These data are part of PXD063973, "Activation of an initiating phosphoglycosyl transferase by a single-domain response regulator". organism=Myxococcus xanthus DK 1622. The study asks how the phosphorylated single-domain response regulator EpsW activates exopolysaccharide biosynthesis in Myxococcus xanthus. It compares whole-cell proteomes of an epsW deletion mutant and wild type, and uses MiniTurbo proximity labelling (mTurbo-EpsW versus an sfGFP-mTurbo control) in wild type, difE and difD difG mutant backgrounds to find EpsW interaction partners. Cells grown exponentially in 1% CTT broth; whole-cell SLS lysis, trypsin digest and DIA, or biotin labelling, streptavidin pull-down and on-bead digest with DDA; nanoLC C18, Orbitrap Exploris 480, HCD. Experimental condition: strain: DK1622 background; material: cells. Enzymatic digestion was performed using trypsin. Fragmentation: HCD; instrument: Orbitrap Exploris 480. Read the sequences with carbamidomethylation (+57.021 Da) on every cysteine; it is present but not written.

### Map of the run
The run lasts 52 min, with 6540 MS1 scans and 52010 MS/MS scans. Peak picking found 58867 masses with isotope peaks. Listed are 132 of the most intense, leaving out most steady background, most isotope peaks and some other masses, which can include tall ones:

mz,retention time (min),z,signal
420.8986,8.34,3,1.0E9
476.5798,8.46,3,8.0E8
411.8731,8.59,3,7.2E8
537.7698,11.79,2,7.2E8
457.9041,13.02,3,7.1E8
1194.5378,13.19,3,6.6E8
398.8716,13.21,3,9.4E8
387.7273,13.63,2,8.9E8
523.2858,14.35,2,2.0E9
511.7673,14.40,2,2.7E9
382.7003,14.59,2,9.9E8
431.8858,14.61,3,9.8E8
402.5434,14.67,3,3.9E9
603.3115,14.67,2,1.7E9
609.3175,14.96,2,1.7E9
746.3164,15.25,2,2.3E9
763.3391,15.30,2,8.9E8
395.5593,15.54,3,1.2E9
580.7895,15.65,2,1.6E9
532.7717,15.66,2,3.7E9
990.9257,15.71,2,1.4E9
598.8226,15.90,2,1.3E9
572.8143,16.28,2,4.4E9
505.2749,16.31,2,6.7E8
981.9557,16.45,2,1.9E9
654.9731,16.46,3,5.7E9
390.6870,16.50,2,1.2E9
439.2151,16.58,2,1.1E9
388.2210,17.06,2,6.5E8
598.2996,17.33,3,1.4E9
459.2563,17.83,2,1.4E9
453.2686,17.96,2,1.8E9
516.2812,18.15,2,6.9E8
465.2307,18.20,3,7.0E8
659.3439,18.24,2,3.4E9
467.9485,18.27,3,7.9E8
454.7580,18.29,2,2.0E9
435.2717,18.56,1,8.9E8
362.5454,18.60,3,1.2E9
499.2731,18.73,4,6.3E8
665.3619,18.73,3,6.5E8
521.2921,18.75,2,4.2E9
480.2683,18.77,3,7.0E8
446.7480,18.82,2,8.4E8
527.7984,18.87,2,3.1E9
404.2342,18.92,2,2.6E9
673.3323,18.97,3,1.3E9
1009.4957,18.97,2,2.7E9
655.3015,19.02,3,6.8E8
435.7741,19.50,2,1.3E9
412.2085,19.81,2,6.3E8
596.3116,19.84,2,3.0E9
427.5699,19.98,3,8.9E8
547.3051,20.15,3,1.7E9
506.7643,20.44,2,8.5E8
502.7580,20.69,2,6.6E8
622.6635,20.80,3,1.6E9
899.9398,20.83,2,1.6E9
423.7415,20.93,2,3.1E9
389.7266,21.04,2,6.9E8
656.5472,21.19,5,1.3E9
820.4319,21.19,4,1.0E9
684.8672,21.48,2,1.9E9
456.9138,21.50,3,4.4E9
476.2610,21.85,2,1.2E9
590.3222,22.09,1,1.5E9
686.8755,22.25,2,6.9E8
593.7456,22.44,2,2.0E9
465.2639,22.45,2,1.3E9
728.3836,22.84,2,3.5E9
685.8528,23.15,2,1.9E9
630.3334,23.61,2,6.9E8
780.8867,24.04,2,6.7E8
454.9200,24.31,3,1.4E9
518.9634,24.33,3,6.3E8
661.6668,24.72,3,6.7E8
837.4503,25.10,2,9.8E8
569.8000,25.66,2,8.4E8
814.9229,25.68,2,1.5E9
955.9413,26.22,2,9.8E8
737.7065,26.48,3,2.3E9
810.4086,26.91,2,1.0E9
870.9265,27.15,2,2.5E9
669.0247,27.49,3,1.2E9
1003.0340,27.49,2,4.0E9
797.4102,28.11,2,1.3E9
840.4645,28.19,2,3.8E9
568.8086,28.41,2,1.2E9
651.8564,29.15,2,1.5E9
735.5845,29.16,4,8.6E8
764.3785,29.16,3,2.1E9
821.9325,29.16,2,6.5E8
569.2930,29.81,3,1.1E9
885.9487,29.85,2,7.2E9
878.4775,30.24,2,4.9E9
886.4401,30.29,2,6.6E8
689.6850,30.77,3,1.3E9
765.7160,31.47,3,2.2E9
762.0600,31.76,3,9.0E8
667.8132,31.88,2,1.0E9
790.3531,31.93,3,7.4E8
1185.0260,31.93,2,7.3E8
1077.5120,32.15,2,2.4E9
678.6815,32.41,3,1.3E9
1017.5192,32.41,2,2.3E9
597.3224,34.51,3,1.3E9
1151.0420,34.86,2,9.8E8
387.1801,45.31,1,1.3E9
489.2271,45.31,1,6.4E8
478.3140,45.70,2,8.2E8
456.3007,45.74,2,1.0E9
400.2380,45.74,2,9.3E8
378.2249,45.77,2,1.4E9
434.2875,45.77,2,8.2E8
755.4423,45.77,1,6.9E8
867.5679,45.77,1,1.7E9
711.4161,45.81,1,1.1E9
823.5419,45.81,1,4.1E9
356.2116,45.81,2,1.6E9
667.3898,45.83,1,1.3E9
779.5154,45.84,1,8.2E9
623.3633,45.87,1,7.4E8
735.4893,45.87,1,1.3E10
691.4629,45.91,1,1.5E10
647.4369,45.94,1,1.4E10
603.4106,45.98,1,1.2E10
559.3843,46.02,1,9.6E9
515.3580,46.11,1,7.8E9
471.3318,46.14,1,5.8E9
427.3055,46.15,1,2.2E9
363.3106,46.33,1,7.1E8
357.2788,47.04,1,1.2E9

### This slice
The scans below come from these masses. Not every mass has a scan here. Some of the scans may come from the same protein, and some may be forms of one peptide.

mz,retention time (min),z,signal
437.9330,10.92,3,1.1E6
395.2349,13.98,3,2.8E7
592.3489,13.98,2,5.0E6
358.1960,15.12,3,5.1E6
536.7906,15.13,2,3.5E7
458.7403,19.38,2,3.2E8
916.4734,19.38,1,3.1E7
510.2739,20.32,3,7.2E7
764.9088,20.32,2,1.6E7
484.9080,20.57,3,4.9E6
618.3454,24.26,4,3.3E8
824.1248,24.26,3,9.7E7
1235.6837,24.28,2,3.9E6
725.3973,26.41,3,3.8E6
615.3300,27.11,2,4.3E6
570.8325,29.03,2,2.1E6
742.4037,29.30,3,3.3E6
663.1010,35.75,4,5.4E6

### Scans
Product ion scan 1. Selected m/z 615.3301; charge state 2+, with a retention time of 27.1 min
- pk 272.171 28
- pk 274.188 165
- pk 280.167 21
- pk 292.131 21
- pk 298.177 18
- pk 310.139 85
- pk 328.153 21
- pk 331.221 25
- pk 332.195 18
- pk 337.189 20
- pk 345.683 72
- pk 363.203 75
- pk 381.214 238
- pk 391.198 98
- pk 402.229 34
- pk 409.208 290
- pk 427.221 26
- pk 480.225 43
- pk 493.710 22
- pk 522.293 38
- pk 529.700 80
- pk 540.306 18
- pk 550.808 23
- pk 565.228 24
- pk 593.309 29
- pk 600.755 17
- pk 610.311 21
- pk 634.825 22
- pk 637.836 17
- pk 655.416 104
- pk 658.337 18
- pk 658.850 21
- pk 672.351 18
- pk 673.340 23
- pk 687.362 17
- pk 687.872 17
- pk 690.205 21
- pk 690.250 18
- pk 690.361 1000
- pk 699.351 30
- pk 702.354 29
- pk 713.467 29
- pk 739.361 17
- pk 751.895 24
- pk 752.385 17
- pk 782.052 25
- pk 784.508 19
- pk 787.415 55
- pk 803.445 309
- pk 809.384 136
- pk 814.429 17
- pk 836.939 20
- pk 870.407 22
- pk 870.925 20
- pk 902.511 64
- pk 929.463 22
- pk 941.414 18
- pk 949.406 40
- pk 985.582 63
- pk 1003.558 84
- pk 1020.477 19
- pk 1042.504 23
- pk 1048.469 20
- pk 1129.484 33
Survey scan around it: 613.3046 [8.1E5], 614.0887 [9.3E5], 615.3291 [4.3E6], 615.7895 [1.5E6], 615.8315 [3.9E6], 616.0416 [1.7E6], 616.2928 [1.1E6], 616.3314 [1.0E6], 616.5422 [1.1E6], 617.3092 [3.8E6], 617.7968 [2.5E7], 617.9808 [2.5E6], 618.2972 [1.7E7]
Interpreted peaks:
* 480.225 = y_4
* 593.309 = y_5 +L
* 690.361 = y_6 +P
* 345.683 = y_6 2+
* 803.445 = y_7 +L
* 402.229 = y_7 2+
* 902.511 = y_8 +V
* 1003.558 = y_9 +T
* 550.808 = y_10 2+ +P
* 328.153 = b_3 +EPT
* 427.221 = b_4 +V
* 540.306 = b_5 +L
* 672.351 = y_6-H2O
* 673.340 = y_6-NH3
* 310.139 = b_3-H2O
* 409.208 = b_4-H2O
* 522.293 = b_5-H2O
* 280.167 = int. PTV-H2O
* 298.177 = int. PTV
Suggested sequence: EPTVLPLSSMR (very strong)
Protein: Acetyltransferase component of pyruvate dehydrogenase complex (pdhC, Q1D8Y6)

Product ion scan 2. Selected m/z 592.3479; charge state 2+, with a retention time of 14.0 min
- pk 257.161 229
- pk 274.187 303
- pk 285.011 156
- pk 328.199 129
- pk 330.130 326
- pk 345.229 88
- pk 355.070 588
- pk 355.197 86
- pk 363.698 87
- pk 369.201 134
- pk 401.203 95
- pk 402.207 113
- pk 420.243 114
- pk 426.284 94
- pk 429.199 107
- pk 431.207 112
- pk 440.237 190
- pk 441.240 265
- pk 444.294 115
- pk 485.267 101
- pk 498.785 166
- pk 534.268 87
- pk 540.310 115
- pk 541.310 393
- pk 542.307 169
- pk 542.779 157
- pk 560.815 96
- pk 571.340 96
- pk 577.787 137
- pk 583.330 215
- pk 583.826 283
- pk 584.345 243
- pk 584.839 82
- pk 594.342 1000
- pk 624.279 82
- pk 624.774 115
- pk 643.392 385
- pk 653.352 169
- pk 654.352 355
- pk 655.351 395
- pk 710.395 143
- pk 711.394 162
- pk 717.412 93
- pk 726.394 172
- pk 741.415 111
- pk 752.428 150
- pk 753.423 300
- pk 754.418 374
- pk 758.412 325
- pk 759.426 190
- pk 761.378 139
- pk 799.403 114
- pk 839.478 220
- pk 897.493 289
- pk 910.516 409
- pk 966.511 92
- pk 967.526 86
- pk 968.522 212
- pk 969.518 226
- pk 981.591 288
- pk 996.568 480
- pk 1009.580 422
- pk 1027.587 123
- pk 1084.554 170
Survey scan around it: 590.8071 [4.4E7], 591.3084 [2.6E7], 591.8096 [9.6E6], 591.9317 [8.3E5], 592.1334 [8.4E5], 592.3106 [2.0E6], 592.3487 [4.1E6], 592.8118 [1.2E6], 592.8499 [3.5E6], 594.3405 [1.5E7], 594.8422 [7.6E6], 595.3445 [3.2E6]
Interpreted peaks:
* 274.187 = y_2 +VR
* 345.229 = y_3 +A
* 643.392 = y_6 +GQL
* 758.412 = y_7 +D
* 426.284 = b_4
* 541.310 = b_5 +D
* 726.394 = b_7 +GQ
* 363.698 = b_7 2+
* 839.478 = b_8 +L
* 420.243 = b_8 2+
* 910.516 = b_9 +A
* 1009.580 = b_10 +V
* 257.161 = y_2-NH3
* 328.199 = y_3-NH3
* 897.493 = y_8-NH3
* 996.568 = y_9-NH3
* 498.785 = y_9-NH3 2+
* 981.591 = a_10
Suggested sequence: AVVRDGQLAVR (very strong)
Protein: Acetyltransferase component of pyruvate dehydrogenase complex (pdhC, Q1D8Y6)
Looks chimeric with: VDDVVNVAGHR, charge 2, m/z 590.81; its peaks: b_3 330.130, y_3 369.201, b_4 429.199, y_4 440.237, y_6 653.352, y_9 966.511

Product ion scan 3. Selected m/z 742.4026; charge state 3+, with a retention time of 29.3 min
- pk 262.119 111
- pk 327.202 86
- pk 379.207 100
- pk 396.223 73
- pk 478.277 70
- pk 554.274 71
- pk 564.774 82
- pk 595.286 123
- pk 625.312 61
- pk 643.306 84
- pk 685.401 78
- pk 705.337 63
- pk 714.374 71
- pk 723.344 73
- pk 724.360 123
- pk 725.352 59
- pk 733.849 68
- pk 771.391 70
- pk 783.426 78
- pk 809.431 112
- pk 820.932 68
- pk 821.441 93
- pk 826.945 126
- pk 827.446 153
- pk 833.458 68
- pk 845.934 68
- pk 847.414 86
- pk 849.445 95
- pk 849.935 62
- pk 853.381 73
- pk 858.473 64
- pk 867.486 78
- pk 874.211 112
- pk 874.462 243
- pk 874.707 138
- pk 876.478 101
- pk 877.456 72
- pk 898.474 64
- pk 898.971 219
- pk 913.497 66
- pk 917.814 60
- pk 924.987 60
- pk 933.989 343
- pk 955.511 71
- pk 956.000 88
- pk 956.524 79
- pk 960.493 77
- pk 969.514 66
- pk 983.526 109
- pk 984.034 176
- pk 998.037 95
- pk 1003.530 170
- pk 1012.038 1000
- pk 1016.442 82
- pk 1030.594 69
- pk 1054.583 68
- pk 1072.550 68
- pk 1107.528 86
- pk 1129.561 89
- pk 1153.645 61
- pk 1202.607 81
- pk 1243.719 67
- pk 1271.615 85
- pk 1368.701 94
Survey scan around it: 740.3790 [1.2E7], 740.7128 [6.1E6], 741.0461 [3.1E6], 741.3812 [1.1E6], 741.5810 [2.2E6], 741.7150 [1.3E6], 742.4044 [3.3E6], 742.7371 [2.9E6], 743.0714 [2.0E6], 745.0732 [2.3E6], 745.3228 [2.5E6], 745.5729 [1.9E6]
Interpreted peaks:
* 1072.550 = y_10
* 849.935 = y_16 2+
* 327.202 = b_3 +INV
* 955.511 = b_9
* 1054.583 = b_10 +V
* 1153.645 = b_11 +V
* 783.426 = b_14 2+ +QFH
* 826.945 = b_15 2+ +S
* 876.478 = b_16 2+ +V
* 933.989 = b_17 2+ +D
* 983.526 = b_18 2+ +V
* 1012.038 = b_19 2+ +G
* 396.223 = b_4-H2O
* 867.486 = b_16-H2O 2+
* 924.987 = b_17-H2O 2+
* 1003.530 = b_19-NH3 2+
* 827.446 = b_15 2+ 13C
* 984.034 = b_18 2+ 13C
Suggested sequence: INVSLQGDKVVQFHSVDVGIA (very strong)
Protein: Acetyltransferase component of pyruvate dehydrogenase complex (pdhC, Q1D8Y6)

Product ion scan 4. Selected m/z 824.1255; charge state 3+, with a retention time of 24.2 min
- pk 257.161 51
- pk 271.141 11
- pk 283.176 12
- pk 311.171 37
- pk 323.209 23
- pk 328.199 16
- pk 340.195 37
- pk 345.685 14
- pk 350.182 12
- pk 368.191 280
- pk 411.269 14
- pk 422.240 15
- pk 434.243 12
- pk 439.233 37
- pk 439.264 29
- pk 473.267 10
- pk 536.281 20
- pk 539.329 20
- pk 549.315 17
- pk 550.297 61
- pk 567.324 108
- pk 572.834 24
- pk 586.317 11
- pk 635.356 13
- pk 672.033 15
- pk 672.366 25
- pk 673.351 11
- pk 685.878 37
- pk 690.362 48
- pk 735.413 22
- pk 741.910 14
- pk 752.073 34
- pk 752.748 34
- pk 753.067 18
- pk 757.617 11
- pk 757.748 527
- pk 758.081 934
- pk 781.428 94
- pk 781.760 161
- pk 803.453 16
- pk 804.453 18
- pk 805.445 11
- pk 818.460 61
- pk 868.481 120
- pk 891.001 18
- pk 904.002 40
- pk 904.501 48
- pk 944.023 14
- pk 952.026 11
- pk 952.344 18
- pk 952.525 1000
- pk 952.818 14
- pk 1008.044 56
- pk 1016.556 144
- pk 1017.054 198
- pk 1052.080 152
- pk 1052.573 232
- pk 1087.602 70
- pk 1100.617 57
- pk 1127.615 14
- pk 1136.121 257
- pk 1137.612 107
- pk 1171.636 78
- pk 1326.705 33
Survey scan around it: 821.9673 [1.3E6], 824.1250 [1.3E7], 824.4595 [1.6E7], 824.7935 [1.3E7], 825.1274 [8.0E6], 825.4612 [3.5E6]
Compared with scan 1, this peptide measures about 1240.71 Da heavier. Recurring here: that scan's y_6, y_6 2+ and y_7.
Interpreted peaks:
* 690.362 = y_6
* 345.685 = y_6 2+
* 803.453 = y_7 +L
* 1100.617 = y_10 +PTV
* 1326.705 = y_12 +PE
* 741.910 = y_13 2+ +R
* 868.481 = y_16 2+ +PGV
* 904.002 = y_17 2+ +A
* 952.525 = y_18 2+ +P
* 1016.556 = y_19 2+ +Q
* 1052.080 = y_20 2+ +A
* 1087.602 = y_21 2+ +A
* 1136.121 = y_22 2+ +P
* 757.748 = y_22 3+
* 1171.636 = y_23 2+ +A
* 781.428 = y_23 3+
* 439.264 = b_5
* 567.324 = b_6 +Q
* 735.413 = b_8 +PA
* 572.834 = b_12 2+
* 685.878 = b_14 2+ +PE
* 891.001 = b_18 2+
* 944.023 = y_18-NH3 2+
* 1008.044 = y_19-NH3 2+
* 422.240 = b_5-NH3
* 549.315 = b_6-H2O
* 550.297 = b_6-NH3
* 411.269 = a_5
* 539.329 = a_6
* 818.460 = prec-NH3 3+
* 271.141 = int. AAQ
* 311.171 = int. APAA
* 368.191 = int. PAAQ
* 536.281 = int. PAAQPA
* 758.081 = y_22 3+ 13C
* 781.760 = y_23 3+ 13C
* 904.501 = y_17 2+ 13C
* 1017.054 = y_19 2+ 13C
* 1052.573 = y_20 2+ 13C
Suggested sequence: KAPAAQPAPGVRPEPTVLPLSSMR (very strong)
Protein: Acetyltransferase component of pyruvate dehydrogenase complex (pdhC, Q1D8Y6)

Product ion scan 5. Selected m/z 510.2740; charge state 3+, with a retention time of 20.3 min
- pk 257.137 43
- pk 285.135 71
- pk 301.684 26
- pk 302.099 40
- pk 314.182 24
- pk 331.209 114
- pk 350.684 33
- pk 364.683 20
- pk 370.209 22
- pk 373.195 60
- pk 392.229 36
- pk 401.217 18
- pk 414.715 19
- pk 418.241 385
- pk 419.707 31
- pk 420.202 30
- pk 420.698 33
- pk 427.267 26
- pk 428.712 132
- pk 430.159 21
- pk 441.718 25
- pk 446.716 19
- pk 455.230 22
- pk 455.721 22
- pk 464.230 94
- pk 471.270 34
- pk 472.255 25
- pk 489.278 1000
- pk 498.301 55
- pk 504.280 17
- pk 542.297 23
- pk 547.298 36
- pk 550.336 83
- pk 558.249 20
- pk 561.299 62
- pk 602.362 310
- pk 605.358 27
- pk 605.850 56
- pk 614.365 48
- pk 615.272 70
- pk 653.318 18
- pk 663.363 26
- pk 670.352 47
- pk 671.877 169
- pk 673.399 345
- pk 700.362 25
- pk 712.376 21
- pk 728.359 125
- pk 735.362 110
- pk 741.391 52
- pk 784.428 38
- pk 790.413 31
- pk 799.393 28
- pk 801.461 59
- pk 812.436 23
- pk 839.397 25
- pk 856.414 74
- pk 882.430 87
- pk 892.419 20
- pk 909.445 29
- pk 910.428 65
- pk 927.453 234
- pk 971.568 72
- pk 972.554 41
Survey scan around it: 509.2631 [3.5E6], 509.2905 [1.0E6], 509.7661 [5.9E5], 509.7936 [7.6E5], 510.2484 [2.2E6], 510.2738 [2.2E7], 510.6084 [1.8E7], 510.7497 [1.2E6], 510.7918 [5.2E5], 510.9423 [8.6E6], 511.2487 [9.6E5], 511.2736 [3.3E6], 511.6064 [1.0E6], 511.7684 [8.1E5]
Interpreted peaks:
* 331.209 = y_3 +GVR
* 418.241 = y_4 +S
* 489.278 = y_5 +A
* 602.362 = y_6 +I
* 301.684 = y_6 2+
* 673.399 = y_7 +A
* 801.461 = y_8 +Q
* 971.568 = y_10 +GL
* 550.336 = y_11 2+ +K
* 614.365 = y_12 2+ +Q
* 671.877 = y_13 2+ +D
* 302.099 = b_3 +DAD
* 430.159 = b_4 +Q
* 558.249 = b_5 +K
* 615.272 = b_6 +G
* 728.359 = b_7 +L
* 364.683 = b_7 2+
* 856.414 = b_8 +Q
* 428.712 = b_8 2+
* 927.453 = b_9 +A
* 464.230 = b_9 2+
* 314.182 = y_3-NH3
* 401.217 = y_4-NH3
* 471.270 = y_5-H2O
* 472.255 = y_5-NH3
* 784.428 = y_8-NH3
* 392.229 = y_8-H2O 2+
* 605.358 = y_12-H2O 2+
* 605.850 = y_12-NH3 2+
* 663.363 = y_13-NH3 2+
* 839.397 = b_8-NH3
* 419.707 = b_8-H2O 2+
* 420.202 = b_8-NH3 2+
* 909.445 = b_9-H2O
* 910.428 = b_9-NH3
* 455.230 = b_9-H2O 2+
* 455.721 = b_9-NH3 2+
* 700.362 = a_7
* 370.209 = int. GLQA
* 427.267 = int. QKGL
Suggested sequence: DADQKGLQAIASGVR (very strong)
Protein: Acetyltransferase component of pyruvate dehydrogenase complex (pdhC, Q1D8Y6)

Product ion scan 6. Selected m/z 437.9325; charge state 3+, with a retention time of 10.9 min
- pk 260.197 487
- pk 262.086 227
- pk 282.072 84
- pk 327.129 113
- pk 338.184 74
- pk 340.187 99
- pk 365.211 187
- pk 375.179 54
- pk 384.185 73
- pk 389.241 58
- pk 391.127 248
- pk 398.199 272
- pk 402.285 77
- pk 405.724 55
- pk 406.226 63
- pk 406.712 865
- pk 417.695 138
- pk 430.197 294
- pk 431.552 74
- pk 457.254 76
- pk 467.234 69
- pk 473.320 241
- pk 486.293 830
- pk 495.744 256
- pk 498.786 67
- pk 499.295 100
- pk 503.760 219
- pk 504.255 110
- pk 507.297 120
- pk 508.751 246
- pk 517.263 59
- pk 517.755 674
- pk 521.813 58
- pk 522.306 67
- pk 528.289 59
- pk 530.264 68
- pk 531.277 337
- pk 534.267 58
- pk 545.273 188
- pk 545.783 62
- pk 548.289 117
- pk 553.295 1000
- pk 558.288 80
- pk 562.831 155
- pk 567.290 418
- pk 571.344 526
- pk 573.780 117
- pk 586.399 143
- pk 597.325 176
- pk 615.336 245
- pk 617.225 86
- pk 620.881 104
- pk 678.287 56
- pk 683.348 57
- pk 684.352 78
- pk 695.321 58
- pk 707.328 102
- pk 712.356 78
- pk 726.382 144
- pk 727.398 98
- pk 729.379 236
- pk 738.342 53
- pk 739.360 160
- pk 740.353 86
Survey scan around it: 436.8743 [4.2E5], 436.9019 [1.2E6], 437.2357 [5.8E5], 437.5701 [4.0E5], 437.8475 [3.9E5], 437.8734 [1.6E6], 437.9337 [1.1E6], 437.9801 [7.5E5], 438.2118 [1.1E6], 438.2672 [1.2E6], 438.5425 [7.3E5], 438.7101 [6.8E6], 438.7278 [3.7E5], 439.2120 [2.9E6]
Relative to scan 2, this peptide measures about 128.09 Da heavier. The peaks in common include that scan's b_7. Shifted by that mass: scan 2's y_2 to 402.285 (y_3 here), y_3 to 473.320 (y_4 here).
Interpreted peaks:
* 402.285 = y_3 +VRK
* 473.320 = y_4 +A
* 586.399 = y_5 +L
* 521.813 = y_9 2+
* 571.344 = y_10 2+ +V
* 620.881 = y_11 2+ +V
* 726.382 = b_7
* 562.831 = y_10-NH3 2+
Suggested sequence: AVVRDGQLAVRK (strong)
Protein: Acetyltransferase component of pyruvate dehydrogenase complex (pdhC, Q1D8Y6)
Looks chimeric with: M(ox)NEPEIK, charge 2, m/z 438.71; its peaks: y_2 260.197, b_2 262.086, y_3 389.241, b_3 391.127, y_4 486.293, y_5 615.336, b_5 617.225, y_6 729.379

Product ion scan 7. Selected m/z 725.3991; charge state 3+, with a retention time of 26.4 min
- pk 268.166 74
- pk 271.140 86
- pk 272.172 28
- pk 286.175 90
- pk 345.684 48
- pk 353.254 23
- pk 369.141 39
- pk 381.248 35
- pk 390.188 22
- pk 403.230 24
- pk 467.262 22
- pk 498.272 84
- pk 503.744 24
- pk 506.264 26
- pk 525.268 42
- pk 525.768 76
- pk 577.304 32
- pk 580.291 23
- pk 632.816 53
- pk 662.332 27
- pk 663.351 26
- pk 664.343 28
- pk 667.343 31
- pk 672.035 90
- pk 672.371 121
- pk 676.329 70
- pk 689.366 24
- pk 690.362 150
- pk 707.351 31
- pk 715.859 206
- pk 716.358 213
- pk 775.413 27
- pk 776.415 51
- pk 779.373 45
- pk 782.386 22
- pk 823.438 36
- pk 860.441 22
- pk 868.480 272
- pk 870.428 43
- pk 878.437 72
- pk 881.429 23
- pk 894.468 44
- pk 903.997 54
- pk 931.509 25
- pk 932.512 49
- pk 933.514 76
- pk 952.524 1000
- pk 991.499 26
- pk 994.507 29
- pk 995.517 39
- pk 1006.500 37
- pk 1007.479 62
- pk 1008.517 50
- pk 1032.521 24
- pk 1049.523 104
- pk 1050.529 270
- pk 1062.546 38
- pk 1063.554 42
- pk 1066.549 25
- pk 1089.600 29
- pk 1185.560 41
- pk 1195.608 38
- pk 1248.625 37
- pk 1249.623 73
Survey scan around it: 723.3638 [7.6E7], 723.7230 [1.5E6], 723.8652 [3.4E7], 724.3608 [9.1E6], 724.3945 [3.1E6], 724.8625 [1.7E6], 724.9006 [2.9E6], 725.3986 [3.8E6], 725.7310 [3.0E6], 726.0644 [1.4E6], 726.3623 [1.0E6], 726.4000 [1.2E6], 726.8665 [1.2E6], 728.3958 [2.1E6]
Compared with scan 4, the neutral mass is about 296.18 Da lighter. The peaks in common include that scan's y_6, y_6 2+, y_16 2+, y_17 2+ and y_18 2+. Shifted by that mass: that scan's b_6 to 271.140 (b_3 here).
Interpreted peaks:
* 690.362 = y_6
* 345.684 = y_6 2+
* 868.480 = y_16 2+
* 903.997 = y_17 2+ +A
* 952.524 = y_18 2+ +P
* 271.140 = b_3 +AAQ
* 577.304 = b_12-H2O 2+
Suggested sequence: AAQPAPGVRPEPTVLPLSSMR (weak)
Protein: Acetyltransferase component of pyruvate dehydrogenase complex (pdhC, Q1D8Y6), if the peptide is right

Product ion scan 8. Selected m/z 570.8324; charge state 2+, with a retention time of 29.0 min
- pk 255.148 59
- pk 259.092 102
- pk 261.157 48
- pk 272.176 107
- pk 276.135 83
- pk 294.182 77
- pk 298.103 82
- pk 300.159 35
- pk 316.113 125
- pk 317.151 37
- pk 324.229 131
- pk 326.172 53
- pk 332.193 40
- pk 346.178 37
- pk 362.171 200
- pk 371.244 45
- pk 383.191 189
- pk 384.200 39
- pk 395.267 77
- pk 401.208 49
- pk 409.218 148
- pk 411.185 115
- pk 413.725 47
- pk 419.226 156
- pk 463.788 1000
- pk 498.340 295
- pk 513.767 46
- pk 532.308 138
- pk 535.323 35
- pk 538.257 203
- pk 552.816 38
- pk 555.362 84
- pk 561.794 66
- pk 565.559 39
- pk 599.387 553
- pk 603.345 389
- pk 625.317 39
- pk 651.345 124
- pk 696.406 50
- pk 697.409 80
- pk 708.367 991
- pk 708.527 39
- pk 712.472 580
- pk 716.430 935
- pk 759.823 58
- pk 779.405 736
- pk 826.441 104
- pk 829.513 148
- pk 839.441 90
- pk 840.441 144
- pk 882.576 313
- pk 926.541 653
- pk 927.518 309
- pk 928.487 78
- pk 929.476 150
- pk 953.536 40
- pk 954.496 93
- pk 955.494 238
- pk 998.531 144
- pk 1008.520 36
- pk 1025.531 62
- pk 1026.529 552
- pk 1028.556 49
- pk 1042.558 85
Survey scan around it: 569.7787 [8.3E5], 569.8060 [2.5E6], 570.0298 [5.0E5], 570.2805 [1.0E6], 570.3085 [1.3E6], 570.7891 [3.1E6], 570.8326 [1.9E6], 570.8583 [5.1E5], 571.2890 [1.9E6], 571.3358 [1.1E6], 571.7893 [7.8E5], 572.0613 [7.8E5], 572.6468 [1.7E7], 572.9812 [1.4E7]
Interpreted peaks:
* 498.340 = y_4
* 599.387 = y_5 +T
* 712.472 = y_6 +I
* 882.576 = y_8 +GL
* 259.092 = b_2 +EE
* 316.113 = b_3 +G
* 298.103 = b_3-H2O
* 411.185 = b_4-H2O
* 625.317 = b_6-H2O
Suggested sequence: EEGLITPILR (very strong)
Protein: Acetyltransferase component of pyruvate dehydrogenase complex (pdhC, Q1D8Y6)

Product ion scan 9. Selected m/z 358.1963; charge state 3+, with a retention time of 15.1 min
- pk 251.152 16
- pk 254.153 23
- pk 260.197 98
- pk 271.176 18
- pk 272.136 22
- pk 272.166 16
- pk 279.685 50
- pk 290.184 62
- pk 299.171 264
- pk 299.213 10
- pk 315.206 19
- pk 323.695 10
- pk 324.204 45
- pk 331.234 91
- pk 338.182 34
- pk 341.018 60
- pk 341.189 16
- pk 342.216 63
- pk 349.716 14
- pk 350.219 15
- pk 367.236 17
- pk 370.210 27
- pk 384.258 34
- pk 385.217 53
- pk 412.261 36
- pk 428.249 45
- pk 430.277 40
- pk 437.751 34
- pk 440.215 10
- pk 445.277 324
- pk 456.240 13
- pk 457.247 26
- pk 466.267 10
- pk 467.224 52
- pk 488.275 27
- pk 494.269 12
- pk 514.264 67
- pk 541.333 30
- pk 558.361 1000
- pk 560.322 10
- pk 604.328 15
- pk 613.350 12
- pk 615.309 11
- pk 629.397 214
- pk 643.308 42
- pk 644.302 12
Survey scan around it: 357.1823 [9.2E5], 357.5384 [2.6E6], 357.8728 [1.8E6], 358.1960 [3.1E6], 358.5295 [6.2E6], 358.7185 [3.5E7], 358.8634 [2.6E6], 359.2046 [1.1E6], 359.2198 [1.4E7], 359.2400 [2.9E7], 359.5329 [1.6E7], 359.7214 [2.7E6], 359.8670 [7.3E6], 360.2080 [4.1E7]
Interpreted peaks:
* 430.277 = y_4
* 272.136 = b_2 +RD
* 385.217 = b_3 +I
* 514.264 = b_4 +E
* 643.308 = b_5 +E
* 342.216 = y_3-NH3
* 615.309 = a_5
Suggested sequence: RDIEEALAR (strong)
Protein: Acetyltransferase component of pyruvate dehydrogenase complex (pdhC, Q1D8Y6)

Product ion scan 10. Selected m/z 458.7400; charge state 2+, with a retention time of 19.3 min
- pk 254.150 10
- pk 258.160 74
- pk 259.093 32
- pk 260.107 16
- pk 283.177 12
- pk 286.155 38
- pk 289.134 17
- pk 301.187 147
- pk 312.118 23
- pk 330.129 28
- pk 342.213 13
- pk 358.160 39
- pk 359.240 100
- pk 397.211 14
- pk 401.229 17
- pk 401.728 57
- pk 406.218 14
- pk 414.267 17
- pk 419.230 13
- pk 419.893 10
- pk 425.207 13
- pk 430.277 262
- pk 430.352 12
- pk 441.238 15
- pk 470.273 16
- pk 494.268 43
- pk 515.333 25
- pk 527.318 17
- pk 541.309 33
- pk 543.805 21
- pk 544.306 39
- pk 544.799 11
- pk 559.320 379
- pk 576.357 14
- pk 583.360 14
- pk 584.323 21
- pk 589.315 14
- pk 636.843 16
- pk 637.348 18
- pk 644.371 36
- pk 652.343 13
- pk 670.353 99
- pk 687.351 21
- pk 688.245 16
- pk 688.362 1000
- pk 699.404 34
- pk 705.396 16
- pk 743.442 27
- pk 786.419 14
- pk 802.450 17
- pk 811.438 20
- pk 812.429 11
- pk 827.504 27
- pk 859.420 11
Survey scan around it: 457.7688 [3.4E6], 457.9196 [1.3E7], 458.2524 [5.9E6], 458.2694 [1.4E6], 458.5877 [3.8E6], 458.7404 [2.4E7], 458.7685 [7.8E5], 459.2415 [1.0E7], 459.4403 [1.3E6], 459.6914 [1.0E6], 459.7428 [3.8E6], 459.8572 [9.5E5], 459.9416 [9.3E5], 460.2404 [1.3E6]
Interpreted peaks:
* 359.240 = y_3 +LAR
* 430.277 = y_4 +A
* 559.320 = y_5 +E
* 688.362 = y_6 +E
* 401.229 = y_7 2+ +I
* 358.160 = b_3 +DIE
* 342.213 = y_3-NH3
* 541.309 = y_5-H2O
* 670.353 = y_6-H2O
* 259.093 = int. EE
* 312.118 = int. EEA-H2O
* 330.129 = int. EEA
Suggested sequence: DIEEALAR (very strong)
Protein: Acetyltransferase component of pyruvate dehydrogenase complex (pdhC, Q1D8Y6)

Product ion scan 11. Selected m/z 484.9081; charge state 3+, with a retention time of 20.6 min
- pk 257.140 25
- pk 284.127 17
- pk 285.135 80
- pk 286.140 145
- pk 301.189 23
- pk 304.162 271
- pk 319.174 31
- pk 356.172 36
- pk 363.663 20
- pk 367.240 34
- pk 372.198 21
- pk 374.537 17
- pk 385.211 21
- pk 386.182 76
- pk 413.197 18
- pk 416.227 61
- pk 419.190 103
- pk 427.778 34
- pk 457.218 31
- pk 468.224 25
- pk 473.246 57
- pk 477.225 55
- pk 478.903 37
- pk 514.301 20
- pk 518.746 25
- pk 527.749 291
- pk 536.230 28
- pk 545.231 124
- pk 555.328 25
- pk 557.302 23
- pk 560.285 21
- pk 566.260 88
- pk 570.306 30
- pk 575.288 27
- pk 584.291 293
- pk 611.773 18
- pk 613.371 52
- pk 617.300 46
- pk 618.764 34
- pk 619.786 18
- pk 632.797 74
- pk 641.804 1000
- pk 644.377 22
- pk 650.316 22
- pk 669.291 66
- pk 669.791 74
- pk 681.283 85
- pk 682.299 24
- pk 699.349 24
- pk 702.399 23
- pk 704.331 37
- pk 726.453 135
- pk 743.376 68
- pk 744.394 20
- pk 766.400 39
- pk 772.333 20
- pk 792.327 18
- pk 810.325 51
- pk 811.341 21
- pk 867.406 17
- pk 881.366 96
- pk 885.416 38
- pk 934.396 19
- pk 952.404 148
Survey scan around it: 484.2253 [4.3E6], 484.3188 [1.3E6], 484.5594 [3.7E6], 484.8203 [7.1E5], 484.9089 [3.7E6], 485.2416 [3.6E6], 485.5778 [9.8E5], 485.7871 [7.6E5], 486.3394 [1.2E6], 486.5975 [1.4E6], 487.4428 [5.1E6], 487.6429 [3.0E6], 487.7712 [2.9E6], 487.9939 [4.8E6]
Interpreted peaks: no ion series assigned
Suggested sequence: none found

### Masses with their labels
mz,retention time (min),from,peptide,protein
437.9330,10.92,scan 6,AVVRDGQLAVRK,pdhC
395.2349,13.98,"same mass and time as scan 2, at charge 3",AVVRDGQLAVR,pdhC
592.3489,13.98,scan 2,AVVRDGQLAVR,pdhC
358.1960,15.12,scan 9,RDIEEALAR,pdhC
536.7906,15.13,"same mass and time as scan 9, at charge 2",RDIEEALAR,pdhC
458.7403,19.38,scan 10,DIEEALAR,pdhC
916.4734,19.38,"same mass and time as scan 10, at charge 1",DIEEALAR,pdhC
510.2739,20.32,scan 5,DADQKGLQAIASGVR,pdhC
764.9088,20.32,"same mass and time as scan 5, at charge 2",DADQKGLQAIASGVR,pdhC
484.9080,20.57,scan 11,not assigned,-
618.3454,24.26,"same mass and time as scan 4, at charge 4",KAPAAQPAPGVRPEPTVLPLSSMR,pdhC
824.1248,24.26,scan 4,KAPAAQPAPGVRPEPTVLPLSSMR,pdhC
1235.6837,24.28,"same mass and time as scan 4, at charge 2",KAPAAQPAPGVRPEPTVLPLSSMR,pdhC
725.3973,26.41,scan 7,AAQPAPGVRPEPTVLPLSSMR (uncertain),"pdhC, if the peptide is right"
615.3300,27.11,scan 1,EPTVLPLSSMR,pdhC
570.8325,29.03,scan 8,EEGLITPILR,pdhC
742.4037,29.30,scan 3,INVSLQGDKVVQFHSVDVGIA,pdhC
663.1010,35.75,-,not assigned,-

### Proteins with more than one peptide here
- Scans 1, 2, 3, 4, 5, 6, 8, 9 and 10: 9 peptides of Acetyltransferase component of pyruvate dehydrogenase complex (pdhC, Q1D8Y6). These scans cover residues 273-281, 291-314, 376-396, 400-424 and 479-490 of its 527 residues. Scan 7 may belong here too.